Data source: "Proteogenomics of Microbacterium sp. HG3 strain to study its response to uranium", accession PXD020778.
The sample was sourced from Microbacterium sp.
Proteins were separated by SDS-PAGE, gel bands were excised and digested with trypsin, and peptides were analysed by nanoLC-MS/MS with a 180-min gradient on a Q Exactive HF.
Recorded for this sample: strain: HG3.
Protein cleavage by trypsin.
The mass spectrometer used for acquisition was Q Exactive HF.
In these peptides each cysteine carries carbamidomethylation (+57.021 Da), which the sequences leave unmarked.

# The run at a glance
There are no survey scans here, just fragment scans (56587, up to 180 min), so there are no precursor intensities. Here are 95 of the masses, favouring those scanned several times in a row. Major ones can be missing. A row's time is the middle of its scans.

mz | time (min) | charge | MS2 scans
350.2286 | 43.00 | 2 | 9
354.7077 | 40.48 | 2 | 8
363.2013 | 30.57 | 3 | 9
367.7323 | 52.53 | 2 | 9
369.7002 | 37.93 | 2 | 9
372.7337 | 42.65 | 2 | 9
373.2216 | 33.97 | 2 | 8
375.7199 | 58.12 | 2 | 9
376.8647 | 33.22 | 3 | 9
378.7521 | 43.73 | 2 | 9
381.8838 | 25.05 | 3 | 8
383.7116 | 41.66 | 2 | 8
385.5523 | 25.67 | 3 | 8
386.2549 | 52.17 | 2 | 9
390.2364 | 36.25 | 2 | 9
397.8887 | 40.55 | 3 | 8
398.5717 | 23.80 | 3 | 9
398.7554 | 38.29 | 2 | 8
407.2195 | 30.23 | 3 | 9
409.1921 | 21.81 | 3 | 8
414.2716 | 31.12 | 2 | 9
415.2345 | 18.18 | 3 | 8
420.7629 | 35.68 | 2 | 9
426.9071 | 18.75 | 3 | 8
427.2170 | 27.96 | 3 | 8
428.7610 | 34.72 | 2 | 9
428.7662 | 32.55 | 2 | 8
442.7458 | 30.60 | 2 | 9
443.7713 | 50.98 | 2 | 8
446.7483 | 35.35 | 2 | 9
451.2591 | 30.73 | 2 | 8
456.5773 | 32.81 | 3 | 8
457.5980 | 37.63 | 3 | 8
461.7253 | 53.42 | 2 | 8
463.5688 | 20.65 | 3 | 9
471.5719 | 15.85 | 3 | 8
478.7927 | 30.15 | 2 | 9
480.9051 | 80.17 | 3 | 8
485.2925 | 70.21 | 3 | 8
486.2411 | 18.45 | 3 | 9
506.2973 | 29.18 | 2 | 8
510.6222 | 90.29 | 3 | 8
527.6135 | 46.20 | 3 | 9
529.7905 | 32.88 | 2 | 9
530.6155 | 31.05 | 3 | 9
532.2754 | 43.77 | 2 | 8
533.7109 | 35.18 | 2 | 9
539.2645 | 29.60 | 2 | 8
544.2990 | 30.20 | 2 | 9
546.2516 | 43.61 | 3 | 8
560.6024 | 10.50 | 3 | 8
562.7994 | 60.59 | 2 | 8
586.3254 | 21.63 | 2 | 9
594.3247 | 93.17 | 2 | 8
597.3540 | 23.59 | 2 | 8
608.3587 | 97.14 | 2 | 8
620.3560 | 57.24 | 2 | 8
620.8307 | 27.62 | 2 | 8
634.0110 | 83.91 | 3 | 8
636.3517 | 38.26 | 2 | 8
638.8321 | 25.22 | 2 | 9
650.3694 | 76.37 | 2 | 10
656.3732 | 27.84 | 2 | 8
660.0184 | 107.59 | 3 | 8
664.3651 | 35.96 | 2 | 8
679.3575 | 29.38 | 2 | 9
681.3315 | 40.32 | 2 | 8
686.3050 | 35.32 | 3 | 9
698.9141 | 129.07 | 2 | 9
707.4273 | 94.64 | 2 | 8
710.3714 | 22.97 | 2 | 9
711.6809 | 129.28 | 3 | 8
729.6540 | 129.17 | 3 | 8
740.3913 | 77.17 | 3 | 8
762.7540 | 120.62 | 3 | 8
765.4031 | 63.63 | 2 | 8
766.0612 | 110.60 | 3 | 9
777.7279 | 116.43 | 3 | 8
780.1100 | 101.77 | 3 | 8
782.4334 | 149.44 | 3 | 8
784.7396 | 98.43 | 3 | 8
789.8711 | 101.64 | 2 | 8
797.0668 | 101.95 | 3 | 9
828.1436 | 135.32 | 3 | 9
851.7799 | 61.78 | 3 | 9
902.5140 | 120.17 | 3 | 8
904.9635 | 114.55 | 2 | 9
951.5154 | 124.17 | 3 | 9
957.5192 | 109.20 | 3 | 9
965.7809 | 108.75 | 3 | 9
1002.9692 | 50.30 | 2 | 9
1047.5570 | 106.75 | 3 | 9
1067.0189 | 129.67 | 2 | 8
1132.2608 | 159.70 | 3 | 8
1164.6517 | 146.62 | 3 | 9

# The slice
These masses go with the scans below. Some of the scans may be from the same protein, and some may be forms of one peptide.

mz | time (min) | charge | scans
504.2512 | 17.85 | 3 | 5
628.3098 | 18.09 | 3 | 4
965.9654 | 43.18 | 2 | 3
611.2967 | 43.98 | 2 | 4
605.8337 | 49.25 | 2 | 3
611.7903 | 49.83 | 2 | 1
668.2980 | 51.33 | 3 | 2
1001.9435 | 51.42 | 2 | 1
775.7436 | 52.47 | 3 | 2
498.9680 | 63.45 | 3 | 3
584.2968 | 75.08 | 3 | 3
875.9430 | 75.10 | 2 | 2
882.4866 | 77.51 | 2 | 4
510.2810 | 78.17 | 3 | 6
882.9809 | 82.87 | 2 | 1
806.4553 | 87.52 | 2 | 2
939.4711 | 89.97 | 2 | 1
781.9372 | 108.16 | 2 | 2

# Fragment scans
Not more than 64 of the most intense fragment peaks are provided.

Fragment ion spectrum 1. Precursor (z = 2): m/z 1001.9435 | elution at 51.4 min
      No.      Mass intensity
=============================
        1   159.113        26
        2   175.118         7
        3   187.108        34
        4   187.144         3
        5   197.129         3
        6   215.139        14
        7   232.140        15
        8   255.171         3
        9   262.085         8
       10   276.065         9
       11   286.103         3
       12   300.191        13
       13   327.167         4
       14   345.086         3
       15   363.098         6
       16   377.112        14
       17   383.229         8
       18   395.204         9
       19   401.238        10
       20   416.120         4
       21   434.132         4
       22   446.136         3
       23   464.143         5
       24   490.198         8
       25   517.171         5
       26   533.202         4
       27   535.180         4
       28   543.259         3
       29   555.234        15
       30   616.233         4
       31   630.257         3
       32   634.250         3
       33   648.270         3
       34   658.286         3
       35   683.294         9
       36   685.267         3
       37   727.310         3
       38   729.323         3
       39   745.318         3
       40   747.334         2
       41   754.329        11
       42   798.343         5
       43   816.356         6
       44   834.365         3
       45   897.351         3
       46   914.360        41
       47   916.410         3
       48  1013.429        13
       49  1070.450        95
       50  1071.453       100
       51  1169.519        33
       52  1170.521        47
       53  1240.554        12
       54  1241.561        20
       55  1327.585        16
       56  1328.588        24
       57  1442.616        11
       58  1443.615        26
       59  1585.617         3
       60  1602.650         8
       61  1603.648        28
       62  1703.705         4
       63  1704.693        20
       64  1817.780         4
Putative peptide: SVLTCDSAVGVCAQCYGR
ID confidence: near certain, 99%
Assigned peaks:
a2: 159.11
y1: 175.12
b2: 187.11
internal LT-CO: 187.14
internal LT-H2O: 197.13
internal LT: 215.14
y2: 232.14
internal TC: 262.09
internal CD: 276.07
b3: 300.19
internal CDS-H2O: 345.09
internal CDS: 363.10
internal TCD: 377.11
b4-H2O: 383.23
y3: 395.20
b4: 401.24
internal CDSA: 434.13
internal TCDS: 464.14
internal LTCD: 490.20
b5-H2O: 543.26
y4: 555.23
b6-H2O: 658.29
y5: 683.29
b7-H2O: 745.32
y6: 754.33
b8-H2O: 816.36
b8: 834.37
y7: 914.36
y8: 1013.43
y9: 1070.45
y9 isotope: 1071.45
y10: 1169.52
y10 isotope: 1170.52
y11: 1240.55
y12: 1327.59
y12 isotope: 1328.59
y13: 1442.62
y14-NH3: 1585.62
y14: 1602.65
y15: 1703.71

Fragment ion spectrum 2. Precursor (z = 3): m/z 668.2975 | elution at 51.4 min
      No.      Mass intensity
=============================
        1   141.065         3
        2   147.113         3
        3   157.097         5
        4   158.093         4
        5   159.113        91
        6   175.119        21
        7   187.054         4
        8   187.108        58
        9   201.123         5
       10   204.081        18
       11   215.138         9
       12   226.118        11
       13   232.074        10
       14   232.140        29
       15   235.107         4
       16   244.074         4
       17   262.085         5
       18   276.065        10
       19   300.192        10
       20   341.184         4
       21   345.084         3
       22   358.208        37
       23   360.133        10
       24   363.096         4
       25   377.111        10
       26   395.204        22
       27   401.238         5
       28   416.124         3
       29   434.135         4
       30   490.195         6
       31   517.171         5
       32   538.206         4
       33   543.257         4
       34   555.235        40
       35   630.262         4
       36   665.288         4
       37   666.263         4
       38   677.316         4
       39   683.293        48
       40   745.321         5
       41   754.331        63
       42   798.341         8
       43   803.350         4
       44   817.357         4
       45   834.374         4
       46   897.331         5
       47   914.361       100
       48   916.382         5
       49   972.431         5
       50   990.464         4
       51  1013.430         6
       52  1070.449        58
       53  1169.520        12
Same neutral mass as scan 1, in a different charge state and at about the same time. The peaks in common include that scan's y3, y4, y5, y6, y7, y8, y9 and y10.
Putative peptide: SVLTCDSAVGVCAQCYGR
ID confidence: near certain, 99%
Assigned peaks:
internal VG: 157.10
y1-NH3: 158.09
a2: 159.11
y1: 175.12
b2: 187.11
internal CA-CO: 204.08
internal LT: 215.14
internal CA: 232.07
y2: 232.14
internal TC-H2O: 244.07
internal TC: 262.09
internal CD: 276.07
b3: 300.19
internal CDS-H2O: 345.08
internal CAQ: 360.13
internal CDS: 363.10
internal TCD: 377.11
y3: 395.20
b4: 401.24
internal CDSA: 434.14
internal LTCD: 490.20
y4-NH3: 538.21
b5-H2O: 543.26
y4: 555.24
y5-NH3: 666.26
y5: 683.29
b7-H2O: 745.32
y6: 754.33
b8: 834.37
y7-NH3: 897.33
y7: 914.36
b10: 990.46
y8: 1013.43
y9: 1070.45
y10: 1169.52

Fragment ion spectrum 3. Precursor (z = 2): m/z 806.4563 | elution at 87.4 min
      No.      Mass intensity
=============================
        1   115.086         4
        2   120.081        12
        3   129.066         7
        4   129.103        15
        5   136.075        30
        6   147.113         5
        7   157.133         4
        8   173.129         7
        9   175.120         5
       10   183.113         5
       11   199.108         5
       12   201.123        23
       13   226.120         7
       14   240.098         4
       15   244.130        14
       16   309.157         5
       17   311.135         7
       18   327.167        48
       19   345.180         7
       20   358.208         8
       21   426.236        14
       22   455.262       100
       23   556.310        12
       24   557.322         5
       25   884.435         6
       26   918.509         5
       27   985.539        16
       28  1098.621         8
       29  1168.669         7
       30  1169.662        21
Putative peptide: SGVTVALSDILTPPNK
ID confidence: very likely, 90%
Assigned peaks:
y1-H2O: 129.10
y1: 147.11
internal VT-CO: 173.13
internal VT-H2O: 183.11
internal TP: 199.11
internal VT: 201.12
b3-H2O: 226.12
b3: 244.13
internal PPN: 309.16
b4-H2O: 327.17
b4: 345.18
y3: 358.21
b5-H2O: 426.24
y4: 455.26
y5: 556.31
y11: 1168.67

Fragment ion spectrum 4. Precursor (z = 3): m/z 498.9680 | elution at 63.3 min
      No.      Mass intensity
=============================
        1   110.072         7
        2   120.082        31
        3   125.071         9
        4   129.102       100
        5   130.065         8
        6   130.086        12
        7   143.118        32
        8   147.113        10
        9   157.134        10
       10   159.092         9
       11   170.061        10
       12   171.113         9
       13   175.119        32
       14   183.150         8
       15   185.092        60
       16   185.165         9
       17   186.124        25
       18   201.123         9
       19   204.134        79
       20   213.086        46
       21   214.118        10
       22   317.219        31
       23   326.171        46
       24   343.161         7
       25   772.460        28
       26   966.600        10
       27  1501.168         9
Putative peptide: DPLVGLKENVIIGK
ID confidence: very likely, 90%
Assigned peaks:
y1-H2O: 129.10
y1-NH3: 130.09
internal GL-CO: 143.12
y1: 147.11
internal GL: 171.11
a2: 185.09
y2-H2O: 186.12
y2: 204.13
b2: 213.09
internal NV: 214.12
y3: 317.22
b3: 326.17
internal ENV: 343.16
y7: 772.46

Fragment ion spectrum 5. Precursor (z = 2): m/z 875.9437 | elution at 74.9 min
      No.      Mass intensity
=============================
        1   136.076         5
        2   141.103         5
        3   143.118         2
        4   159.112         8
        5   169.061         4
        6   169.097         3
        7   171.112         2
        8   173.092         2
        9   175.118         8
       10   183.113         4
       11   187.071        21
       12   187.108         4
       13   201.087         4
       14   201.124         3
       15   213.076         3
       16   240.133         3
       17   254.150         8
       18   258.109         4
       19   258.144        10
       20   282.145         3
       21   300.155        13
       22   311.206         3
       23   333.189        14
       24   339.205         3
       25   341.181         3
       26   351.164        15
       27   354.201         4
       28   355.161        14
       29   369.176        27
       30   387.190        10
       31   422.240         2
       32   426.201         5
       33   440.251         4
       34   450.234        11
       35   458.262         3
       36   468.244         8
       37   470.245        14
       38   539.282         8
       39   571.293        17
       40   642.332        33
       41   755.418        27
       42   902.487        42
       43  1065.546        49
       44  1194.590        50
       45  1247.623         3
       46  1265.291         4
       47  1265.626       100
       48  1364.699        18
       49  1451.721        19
Putative peptide: EGLSVAEYFIATHGTR
ID confidence: near certain, 99%
Assigned peaks:
immonium Y: 136.08
internal GL-CO: 143.12
internal SV-CO: 159.11
b2-H2O: 169.06
internal SV-H2O: 169.10
internal GL: 171.11
internal AT: 173.09
y1: 175.12
internal LS-H2O: 183.11
b2: 187.07
internal SV: 187.11
internal AE: 201.09
internal LS: 201.12
internal GLS-H2O: 240.13
internal GLS: 258.14
b3-H2O: 282.15
b3: 300.16
y3: 333.19
b4-H2O: 369.18
b4: 387.19
b5-H2O: 468.24
y4: 470.25
b6-H2O: 539.28
y5: 571.29
y6: 642.33
y7: 755.42
y8: 902.49
y9: 1065.55
y10: 1194.59
y11-H2O: 1247.62
y11: 1265.63
y12: 1364.70
y13: 1451.72

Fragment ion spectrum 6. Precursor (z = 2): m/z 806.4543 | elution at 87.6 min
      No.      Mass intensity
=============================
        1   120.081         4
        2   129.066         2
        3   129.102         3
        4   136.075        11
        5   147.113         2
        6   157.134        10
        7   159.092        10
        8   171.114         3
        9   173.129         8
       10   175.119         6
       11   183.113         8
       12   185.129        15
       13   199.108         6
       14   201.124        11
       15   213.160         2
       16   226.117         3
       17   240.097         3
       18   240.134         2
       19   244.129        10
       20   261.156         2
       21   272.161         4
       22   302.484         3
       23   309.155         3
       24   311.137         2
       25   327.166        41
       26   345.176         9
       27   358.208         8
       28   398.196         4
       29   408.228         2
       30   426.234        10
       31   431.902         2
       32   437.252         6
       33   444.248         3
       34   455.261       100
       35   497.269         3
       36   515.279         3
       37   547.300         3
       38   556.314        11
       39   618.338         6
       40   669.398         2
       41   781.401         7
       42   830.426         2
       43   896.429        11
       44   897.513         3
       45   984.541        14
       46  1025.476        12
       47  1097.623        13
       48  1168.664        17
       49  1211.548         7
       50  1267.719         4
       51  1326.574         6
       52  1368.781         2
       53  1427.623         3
Same precursor as scan 3 and at about the same time. The peaks in common include that scan's b3, b4, y1, y3, y4, y5 and y11.
Putative peptide: SGVTVALSDILTPPNK
ID confidence: near certain, 99%
Assigned peaks:
y1-H2O: 129.10
y1: 147.11
internal VA: 171.11
internal VT-CO: 173.13
internal VT-H2O: 183.11
internal TP: 199.11
internal VT: 201.12
b3-H2O: 226.12
b3: 244.13
y2: 261.16
internal TVA: 272.16
internal PPN: 309.16
b4-H2O: 327.17
b4: 345.18
y3: 358.21
b5-H2O: 426.23
y4-H2O: 437.25
b5: 444.25
y4: 455.26
b6-H2O: 497.27
b6: 515.28
y5: 556.31
y6: 669.40
b9: 830.43
y8: 897.51
y9: 984.54
y10: 1097.62
y11: 1168.66
y12: 1267.72
y13: 1368.78
Looks chimeric with: LATDWEDYALQMR (2+, m/z 806.38): y1 175.12, b2 185.13, y4 547.30, y5 618.34, y6 781.40, y7 896.43, y8 1025.48, y9 1211.55, y10 1326.57, y11 1427.62

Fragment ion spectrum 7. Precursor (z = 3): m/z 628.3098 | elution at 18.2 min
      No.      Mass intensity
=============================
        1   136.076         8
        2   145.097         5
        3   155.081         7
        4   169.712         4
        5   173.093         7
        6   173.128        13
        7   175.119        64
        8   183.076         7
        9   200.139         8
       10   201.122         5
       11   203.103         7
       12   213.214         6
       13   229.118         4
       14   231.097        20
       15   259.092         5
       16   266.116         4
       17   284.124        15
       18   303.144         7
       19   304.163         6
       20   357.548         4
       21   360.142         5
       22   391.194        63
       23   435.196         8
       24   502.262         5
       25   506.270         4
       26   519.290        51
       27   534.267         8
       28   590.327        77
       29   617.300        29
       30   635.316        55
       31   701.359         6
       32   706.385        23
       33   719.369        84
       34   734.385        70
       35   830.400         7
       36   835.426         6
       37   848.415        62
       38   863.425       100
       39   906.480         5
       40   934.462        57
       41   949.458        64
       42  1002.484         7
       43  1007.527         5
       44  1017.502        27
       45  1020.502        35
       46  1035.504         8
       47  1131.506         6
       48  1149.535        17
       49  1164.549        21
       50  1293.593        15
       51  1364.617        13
Putative peptide: YRDVTVEATEEAKSER
ID confidence: near certain, 99%
Assigned peaks:
immonium Y: 136.08
internal AT-CO: 145.10
internal AT-H2O: 155.08
internal AT: 173.09
internal VT-CO: 173.13
y1: 175.12
internal AK: 200.14
internal VT: 201.12
internal TE-CO: 203.10
internal VE: 229.12
internal TE: 231.10
internal EE: 259.09
b2-NH3: 303.14
y2: 304.16
internal TEE: 360.14
y3: 391.19
b3: 435.20
y4-NH3: 502.26
a4: 506.27
y4: 519.29
b4: 534.27
y5: 590.33
b5-H2O: 617.30
b5: 635.32
y6-H2O: 701.36
a6: 706.39
y6: 719.37
b6: 734.39
y7-H2O: 830.40
a7: 835.43
y7: 848.42
b7: 863.43
b8: 934.46
y8: 949.46
y9-H2O: 1002.48
b9-H2O: 1017.50
y9: 1020.50
b9: 1035.50
y10: 1149.54
b10: 1164.55
b11: 1293.59
b12: 1364.62

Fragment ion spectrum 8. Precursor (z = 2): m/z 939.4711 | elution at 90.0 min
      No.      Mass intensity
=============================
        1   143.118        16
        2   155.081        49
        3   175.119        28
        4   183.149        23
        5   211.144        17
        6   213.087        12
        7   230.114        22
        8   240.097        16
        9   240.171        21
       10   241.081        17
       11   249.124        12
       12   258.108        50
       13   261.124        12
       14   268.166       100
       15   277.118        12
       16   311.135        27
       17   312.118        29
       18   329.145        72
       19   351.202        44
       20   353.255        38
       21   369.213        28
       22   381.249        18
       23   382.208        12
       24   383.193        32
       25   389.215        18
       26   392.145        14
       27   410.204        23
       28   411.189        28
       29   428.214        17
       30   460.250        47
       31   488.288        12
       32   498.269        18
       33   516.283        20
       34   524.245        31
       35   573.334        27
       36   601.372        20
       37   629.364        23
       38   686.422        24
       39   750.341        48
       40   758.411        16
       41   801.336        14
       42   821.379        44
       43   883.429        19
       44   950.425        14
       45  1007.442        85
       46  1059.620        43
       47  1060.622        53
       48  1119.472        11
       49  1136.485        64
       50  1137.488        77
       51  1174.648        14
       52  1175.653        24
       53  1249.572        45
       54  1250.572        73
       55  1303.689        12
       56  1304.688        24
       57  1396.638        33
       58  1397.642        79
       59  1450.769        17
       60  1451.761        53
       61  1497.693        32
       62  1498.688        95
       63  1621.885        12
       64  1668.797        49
Putative peptide: IPGLTFLEGEAPEGYER
ID confidence: near certain, 99%
Assigned peaks:
y1: 175.12
a2: 183.15
b2: 211.14
a3: 240.17
b3: 268.17
a4: 353.26
internal PGLT: 369.21
b4: 381.25
internal PGLTF: 516.28
y4: 524.25
a6: 601.37
b6: 629.36
y6: 750.34
y7: 821.38
y8: 950.43
y9: 1007.44
y10: 1136.49
y10 isotope: 1137.49
y11: 1249.57
y12: 1396.64
y13: 1497.69
Looks chimeric with: QEAVFEDPYILIANQK (2+, m/z 939.49): b2 258.11, b3 329.15, y3 389.22, b4 428.21, y4 460.25, y5 573.33, y6 686.42, y9 1059.62, y10 1174.65, y11 1303.69

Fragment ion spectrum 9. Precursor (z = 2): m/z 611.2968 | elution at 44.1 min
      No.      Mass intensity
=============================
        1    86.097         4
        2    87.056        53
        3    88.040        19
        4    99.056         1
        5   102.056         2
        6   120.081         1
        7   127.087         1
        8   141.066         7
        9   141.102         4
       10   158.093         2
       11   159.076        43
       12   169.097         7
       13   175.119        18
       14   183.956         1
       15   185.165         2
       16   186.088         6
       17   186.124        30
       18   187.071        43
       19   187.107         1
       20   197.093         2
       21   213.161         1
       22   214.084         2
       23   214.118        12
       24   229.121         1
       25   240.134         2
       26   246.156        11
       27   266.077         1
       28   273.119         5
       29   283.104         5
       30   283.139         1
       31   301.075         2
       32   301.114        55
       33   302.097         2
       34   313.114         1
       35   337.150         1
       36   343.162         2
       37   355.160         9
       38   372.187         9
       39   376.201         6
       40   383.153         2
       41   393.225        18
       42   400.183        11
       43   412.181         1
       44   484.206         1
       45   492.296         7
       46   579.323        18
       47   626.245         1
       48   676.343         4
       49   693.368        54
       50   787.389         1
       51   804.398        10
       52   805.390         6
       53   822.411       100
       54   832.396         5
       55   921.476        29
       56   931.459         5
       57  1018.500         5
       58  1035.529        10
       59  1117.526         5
Putative peptide: DANVENSVFAR
ID confidence: near certain, 99%
Assigned peaks:
immonium N: 87.06
a1: 88.04
immonium E: 102.06
immonium F: 120.08
y1-NH3: 158.09
a2: 159.08
internal SV-H2O: 169.10
y1: 175.12
internal AN: 186.09
internal NV-CO: 186.12
b2: 187.07
internal SV: 187.11
internal NV: 214.12
y2: 246.16
a3: 273.12
b3-H2O: 283.10
b3: 301.11
internal NVE: 343.16
a4: 372.19
y3-NH3: 376.20
b4-NH3: 383.15
y3: 393.23
b4: 400.18
y4: 492.30
y5: 579.32
b6-NH3: 626.25
y6-NH3: 676.34
y6: 693.37
y7-H2O: 804.40
y7-NH3: 805.39
y7: 822.41
y8: 921.48
y9-NH3: 1018.50
y9: 1035.53

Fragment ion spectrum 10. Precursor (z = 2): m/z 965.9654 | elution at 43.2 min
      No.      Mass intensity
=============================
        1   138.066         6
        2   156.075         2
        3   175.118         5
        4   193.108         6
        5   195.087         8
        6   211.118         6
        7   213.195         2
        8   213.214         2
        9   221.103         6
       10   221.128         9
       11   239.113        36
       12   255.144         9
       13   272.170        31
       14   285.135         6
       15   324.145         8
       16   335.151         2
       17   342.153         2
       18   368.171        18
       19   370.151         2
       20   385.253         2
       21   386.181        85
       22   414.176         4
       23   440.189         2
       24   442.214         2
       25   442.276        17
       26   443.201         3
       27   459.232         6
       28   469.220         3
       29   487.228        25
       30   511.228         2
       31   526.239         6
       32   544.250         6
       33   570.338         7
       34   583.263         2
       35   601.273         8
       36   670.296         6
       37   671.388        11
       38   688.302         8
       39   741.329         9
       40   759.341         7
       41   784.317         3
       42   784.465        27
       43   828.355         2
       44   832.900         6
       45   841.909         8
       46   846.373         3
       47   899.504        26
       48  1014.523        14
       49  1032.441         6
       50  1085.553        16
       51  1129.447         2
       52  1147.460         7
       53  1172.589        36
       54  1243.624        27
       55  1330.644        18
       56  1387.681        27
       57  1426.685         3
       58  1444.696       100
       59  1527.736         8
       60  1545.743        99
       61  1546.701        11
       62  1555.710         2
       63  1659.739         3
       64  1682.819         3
Putative peptide: TFHTGGSASADDITQGLPR
ID confidence: near certain, 99%
Assigned peaks:
y1: 175.12
internal HT-CO: 211.12
internal HT-H2O: 221.10
a2: 221.13
internal HT: 239.11
y2-NH3: 255.14
y2: 272.17
internal FH: 285.14
b3-H2O: 368.17
y3: 385.25
b3: 386.18
y4: 442.28
internal FHTG: 443.20
a4: 459.23
b4-H2O: 469.22
b4: 487.23
b5-H2O: 526.24
b5: 544.25
y5: 570.34
b6-H2O: 583.26
b6: 601.27
b7-H2O: 670.30
y6: 671.39
b7: 688.30
b8-H2O: 741.33
b8: 759.34
y7: 784.47
b9-H2O: 828.36
y17-H2O^2: 832.90
y17^2: 841.91
b9: 846.37
y8: 899.50
y9: 1014.52
b11: 1032.44
y10: 1085.55
b12-H2O: 1129.45
b12: 1147.46
y11: 1172.59
y12: 1243.62
y13: 1330.64
y14: 1387.68
y15-H2O: 1426.69
y15: 1444.70
y16-H2O: 1527.74
y16: 1545.74
b17: 1659.74
y17: 1682.82

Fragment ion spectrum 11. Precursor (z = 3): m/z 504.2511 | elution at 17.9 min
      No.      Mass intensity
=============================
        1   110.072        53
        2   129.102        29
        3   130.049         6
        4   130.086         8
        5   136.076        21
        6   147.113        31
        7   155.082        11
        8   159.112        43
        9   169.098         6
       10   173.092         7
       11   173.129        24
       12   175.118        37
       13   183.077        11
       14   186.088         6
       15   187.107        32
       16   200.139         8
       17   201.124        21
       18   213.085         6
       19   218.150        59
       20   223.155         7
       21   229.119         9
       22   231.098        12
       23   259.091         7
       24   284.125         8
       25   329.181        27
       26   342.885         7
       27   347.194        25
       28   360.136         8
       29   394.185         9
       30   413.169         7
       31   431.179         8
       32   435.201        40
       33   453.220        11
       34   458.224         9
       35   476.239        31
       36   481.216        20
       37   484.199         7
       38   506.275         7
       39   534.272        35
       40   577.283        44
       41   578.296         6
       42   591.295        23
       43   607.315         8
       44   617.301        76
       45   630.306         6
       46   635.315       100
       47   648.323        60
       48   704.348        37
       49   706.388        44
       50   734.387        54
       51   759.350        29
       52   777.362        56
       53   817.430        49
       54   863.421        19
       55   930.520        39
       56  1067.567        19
Relative to scan 7, this peptide measures about 372.18 Da lighter. Recurring here: scan 7's b3, b4, b5, b6 and b7. Moved by the same mass: scan 7's y4 to 147.11 (y1 here), y5 to 218.15 (y2 here), y6 to 347.19 (y3 here), y7 to 476.24 (y4 here), y8 to 577.28 (y5 here).
Putative peptide: YRDVTVEATEEAK
ID confidence: near certain, 99%
Assigned peaks:
y1-H2O: 129.10
y1-NH3: 130.09
immonium Y: 136.08
y1: 147.11
internal AT-H2O: 155.08
internal AT: 173.09
y2-H2O: 200.14
y2-NH3: 201.12
y2: 218.15
internal VE: 229.12
internal TE: 231.10
internal EE: 259.09
y3-H2O: 329.18
y3: 347.19
internal EATE: 431.18
b3: 435.20
y4-H2O: 458.22
y4: 476.24
a4: 506.28
b4: 534.27
y5: 577.28
b5-H2O: 617.30
y6-H2O: 630.31
b5: 635.32
y6: 648.32
a6: 706.39
b6: 734.39
y7-H2O: 759.35
y7: 777.36
b7: 863.42

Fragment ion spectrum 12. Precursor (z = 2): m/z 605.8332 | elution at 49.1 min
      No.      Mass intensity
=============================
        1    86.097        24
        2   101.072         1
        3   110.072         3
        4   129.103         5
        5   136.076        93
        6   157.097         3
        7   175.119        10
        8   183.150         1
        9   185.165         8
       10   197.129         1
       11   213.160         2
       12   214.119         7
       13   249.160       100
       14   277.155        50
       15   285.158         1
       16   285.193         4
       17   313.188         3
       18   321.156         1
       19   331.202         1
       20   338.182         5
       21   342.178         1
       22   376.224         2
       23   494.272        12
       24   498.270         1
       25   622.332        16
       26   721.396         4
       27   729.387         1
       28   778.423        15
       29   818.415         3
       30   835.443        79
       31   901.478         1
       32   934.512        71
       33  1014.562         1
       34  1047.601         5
Putative peptide: YLVGGVQGVYR
ID confidence: near certain, 99%
Assigned peaks:
immonium L/I: 86.10
immonium Q: 101.07
internal VG-CO: 129.10
immonium Y: 136.08
internal VG: 157.10
y1: 175.12
internal LV-CO: 185.17
internal LV: 213.16
internal VGG: 214.12
a2: 249.16
b2: 277.16
internal GVQ: 285.16
internal VGGV: 313.19
y2-NH3: 321.16
y2: 338.18
internal GGVQ: 342.18
b3: 376.22
y4: 494.27
y5: 622.33
y6: 721.40
y7: 778.42
y8-NH3: 818.42
y8: 835.44
y9: 934.51
y10: 1047.60

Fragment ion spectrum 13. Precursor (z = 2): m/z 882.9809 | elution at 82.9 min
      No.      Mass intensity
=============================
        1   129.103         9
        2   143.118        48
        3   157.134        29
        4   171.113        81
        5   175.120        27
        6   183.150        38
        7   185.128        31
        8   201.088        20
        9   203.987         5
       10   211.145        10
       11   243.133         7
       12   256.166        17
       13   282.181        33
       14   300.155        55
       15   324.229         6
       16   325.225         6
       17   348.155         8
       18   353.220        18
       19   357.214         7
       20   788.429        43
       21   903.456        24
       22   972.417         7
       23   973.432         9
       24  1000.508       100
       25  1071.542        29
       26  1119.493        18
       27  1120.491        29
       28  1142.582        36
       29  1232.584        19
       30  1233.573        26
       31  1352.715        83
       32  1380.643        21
Putative peptide: GLELPIAAPN(deam)SQGELVR
ID confidence: near certain, 98%
Assigned peaks:
a2: 143.12
internal IA-CO: 157.13
b2: 171.11
y1: 175.12
internal LP-CO: 183.15
internal IA: 185.13
internal LP: 211.15
internal LE: 243.13
internal IAA: 256.17
internal PIA: 282.18
b3: 300.16
internal LPI: 324.23
internal PIAA: 353.22
y7: 788.43
y8: 903.46
y9: 1000.51
y10: 1071.54
y11: 1142.58
y13: 1352.72

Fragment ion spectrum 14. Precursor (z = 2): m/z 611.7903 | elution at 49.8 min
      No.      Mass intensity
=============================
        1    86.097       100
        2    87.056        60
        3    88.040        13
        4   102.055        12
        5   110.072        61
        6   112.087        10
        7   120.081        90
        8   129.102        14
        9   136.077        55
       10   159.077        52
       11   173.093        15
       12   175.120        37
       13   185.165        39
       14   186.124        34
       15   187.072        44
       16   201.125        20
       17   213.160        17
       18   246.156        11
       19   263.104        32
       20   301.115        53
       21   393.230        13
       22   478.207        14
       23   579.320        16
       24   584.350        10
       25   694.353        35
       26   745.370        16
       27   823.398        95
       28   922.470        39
Relative to scan 9, the neutral mass is about 0.99 Da heavier. Recurring here: scan 9's b2, b3, y1, y2 and y3. Moved by the same mass: that scan's y6 to 694.35, y7 to 823.40, y8 to 922.47.
Putative peptide: DANVEN(deam)SVFAR
ID confidence: near certain, 99%
Assigned peaks:
immonium N: 87.06
a1: 88.04
immonium E: 102.06
immonium R-NH3: 112.09
immonium F: 120.08
a2: 159.08
y1: 175.12
b2: 187.07
y2: 246.16
b3: 301.12
y3: 393.23
y6: 694.35
y7: 823.40
y8: 922.47

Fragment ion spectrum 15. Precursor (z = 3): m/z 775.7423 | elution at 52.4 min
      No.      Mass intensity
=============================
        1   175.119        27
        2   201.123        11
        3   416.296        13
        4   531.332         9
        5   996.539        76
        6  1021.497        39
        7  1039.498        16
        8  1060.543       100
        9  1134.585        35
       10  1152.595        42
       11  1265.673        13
Putative peptide: VTVVDHADTTLLPGEM(ox)VDLKR
ID confidence: very likely, 90%
Assigned peaks:
y1: 175.12
b2: 201.12
y3: 416.30
y4: 531.33
b10-H2O: 1021.50
b10: 1039.50
y9: 1060.54
b11-H2O: 1134.59
b11: 1152.60
b12: 1265.67

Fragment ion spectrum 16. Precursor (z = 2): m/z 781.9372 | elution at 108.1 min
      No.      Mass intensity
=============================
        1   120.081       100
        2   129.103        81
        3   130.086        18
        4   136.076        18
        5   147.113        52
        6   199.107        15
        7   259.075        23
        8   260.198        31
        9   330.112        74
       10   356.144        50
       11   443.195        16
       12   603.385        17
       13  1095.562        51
Putative peptide: (pyro)-QM(ox)ALELFKPFVIK
ID confidence: near certain, 99%
Assigned peaks:
immonium F: 120.08
y1-H2O: 129.10
y1-NH3: 130.09
y1: 147.11
b2: 259.08
y2: 260.20
b3: 330.11
b4: 443.20
y5: 603.39

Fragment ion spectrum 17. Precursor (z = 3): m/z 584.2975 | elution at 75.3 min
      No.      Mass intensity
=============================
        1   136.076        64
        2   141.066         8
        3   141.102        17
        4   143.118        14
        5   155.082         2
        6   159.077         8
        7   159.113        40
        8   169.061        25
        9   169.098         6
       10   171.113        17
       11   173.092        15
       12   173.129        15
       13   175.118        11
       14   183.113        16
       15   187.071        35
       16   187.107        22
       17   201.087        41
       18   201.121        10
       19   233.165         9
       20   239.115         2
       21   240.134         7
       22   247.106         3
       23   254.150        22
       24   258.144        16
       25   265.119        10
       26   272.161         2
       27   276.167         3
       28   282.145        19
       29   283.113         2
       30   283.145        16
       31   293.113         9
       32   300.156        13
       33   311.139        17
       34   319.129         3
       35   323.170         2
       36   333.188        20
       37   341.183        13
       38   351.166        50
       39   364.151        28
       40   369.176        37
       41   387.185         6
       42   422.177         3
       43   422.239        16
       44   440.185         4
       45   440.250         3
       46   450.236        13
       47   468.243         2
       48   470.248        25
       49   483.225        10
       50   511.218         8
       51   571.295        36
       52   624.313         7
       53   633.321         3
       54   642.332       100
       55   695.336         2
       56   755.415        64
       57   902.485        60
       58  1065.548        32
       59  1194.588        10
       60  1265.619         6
The same neutral mass as scan 5, in a different charge state and at about the same time. The peaks in common include scan 5's y4, y5, y6, y7, y8, y9, y10 and y11.
Putative peptide: EGLSVAEYFIATHGTR
ID confidence: near certain, 99%
Assigned peaks:
immonium Y: 136.08
internal GL-CO: 143.12
internal AT-H2O: 155.08
a2: 159.08
internal SV-CO: 159.11
b2-H2O: 169.06
internal SV-H2O: 169.10
internal GL: 171.11
internal AT: 173.09
internal LS-CO: 173.13
y1: 175.12
internal LS-H2O: 183.11
b2: 187.07
internal SV: 187.11
internal AE: 201.09
internal LS: 201.12
internal TH: 239.12
internal GLS-H2O: 240.13
internal GLS: 258.14
internal EY-CO: 265.12
a3: 272.16
y2: 276.17
b3-H2O: 282.15
internal YF-CO: 283.15
internal EY: 293.11
b3: 300.16
internal YF: 311.14
y3: 333.19
internal AEY: 364.15
b4-H2O: 369.18
b4: 387.19
b5-H2O: 468.24
y4: 470.25
internal AEYF: 511.22
y5: 571.30
y11^2: 633.32
y6: 642.33
y7: 755.42
y8: 902.49
y9: 1065.55
y10: 1194.59
y11: 1265.62

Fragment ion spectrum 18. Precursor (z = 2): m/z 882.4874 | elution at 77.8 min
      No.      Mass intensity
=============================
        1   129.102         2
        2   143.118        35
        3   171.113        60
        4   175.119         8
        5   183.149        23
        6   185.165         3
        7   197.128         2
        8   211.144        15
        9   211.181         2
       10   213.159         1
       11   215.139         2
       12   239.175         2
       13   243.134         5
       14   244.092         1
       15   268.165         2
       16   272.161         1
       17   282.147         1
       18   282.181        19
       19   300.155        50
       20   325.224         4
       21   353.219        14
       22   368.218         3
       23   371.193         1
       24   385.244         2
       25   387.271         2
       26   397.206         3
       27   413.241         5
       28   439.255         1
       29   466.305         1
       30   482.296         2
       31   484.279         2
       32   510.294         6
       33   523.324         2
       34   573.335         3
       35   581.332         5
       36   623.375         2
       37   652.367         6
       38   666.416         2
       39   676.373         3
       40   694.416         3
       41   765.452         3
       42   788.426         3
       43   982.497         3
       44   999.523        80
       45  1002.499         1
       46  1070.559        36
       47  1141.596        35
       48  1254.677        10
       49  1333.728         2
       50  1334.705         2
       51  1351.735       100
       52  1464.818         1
Against scan 13, this peptide measures about 0.99 Da lighter. Recurring here: that scan's b2, b3, y1 and y7. Shifted by that mass: that scan's y9 to 999.52, y10 to 1070.56, y11 to 1141.60, y13 to 1351.74.
Putative peptide: GLELPIAAPNSQGELVR
ID confidence: near certain, 99%
Assigned peaks:
a2: 143.12
b2: 171.11
y1: 175.12
internal LP-CO: 183.15
internal LV-CO: 185.17
internal LP: 211.14
internal LV: 213.16
internal LE-CO: 215.14
internal LE: 243.13
a3: 272.16
b3-H2O: 282.15
internal PIA: 282.18
b3: 300.16
internal PIAA: 353.22
a4: 385.24
y3: 387.27
b4: 413.24
a5: 482.30
b5: 510.29
y5: 573.34
b6: 623.38
a7: 666.42
y13^2: 676.37
b7: 694.42
b8: 765.45
y7: 788.43
y9-NH3: 982.50
y9: 999.52
y10: 1070.56
y11: 1141.60
y12: 1254.68
y13-H2O: 1333.73
y13-NH3: 1334.71
y13: 1351.74
y14: 1464.82

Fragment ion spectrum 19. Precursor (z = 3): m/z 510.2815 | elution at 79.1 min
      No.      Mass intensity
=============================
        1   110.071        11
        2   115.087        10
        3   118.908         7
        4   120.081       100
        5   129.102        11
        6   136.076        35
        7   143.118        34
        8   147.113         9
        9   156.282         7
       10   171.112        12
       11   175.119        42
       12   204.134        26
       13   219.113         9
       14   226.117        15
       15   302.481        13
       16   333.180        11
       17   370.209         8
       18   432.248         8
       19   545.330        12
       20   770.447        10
Putative peptide: LGIQAFEPQLVEGK
ID confidence: very likely, 90%
Assigned peaks:
immonium F: 120.08
y1-H2O: 129.10
a2: 143.12
y1: 147.11
b2: 171.11
y2: 204.13
internal AF: 219.11
internal PQ: 226.12
y3: 333.18
internal GIQA: 370.21
y4: 432.25
y5: 545.33
y7: 770.45

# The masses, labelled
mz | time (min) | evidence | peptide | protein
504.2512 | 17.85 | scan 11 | YRDVTVEATEEAK | rpoC
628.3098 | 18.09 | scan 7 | YRDVTVEATEEAKSER | rpoC
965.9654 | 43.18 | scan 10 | TFHTGGSASADDITQGLPR | rpoC
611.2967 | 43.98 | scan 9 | DANVENSVFAR | rpoC
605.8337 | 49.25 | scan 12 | YLVGGVQGVYR | rpoC
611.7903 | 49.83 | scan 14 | DANVEN(deam)SVFAR | rpoC
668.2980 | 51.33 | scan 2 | SVLTCDSAVGVCAQCYGR | rpoC
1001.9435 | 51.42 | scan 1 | SVLTCDSAVGVCAQCYGR | rpoC
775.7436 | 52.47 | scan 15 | VTVVDHADTTLLPGEM(ox)VDLKR | rpoC
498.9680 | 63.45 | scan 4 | DPLVGLKENVIIGK | rpoC
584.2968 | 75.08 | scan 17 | EGLSVAEYFIATHGTR | rpoC
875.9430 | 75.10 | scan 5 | EGLSVAEYFIATHGTR | rpoC
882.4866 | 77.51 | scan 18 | GLELPIAAPNSQGELVR | rpoC
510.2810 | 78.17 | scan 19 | LGIQAFEPQLVEGK | rpoC
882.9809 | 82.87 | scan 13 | GLELPIAAPN(deam)SQGELVR | rpoC
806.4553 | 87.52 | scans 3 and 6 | SGVTVALSDILTPPNK | rpoC
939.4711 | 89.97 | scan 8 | IPGLTFLEGEAPEGYER | rpoC
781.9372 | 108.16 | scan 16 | (pyro)-QM(ox)ALELFKPFVIK | rpoC

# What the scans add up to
- Scans 1, 2, 3, 4, 5, 6, 7, 8, 9, 10, 11, 12, 13, 14, 15, 16, 17, 18 and 19: 14 peptides of DNA-directed RNA polymerase subunit beta' (rpoC, A0AAJ5VCT3, Microbacterium maritypicum). These scans cover residues 446-458, 507-520, 627-643, 710-725, 825-840, 879-906, 947-964, 997-1015, 1106-1116, 1138-1158, 1216-1229 and 1240-1255 of its 1291 residues.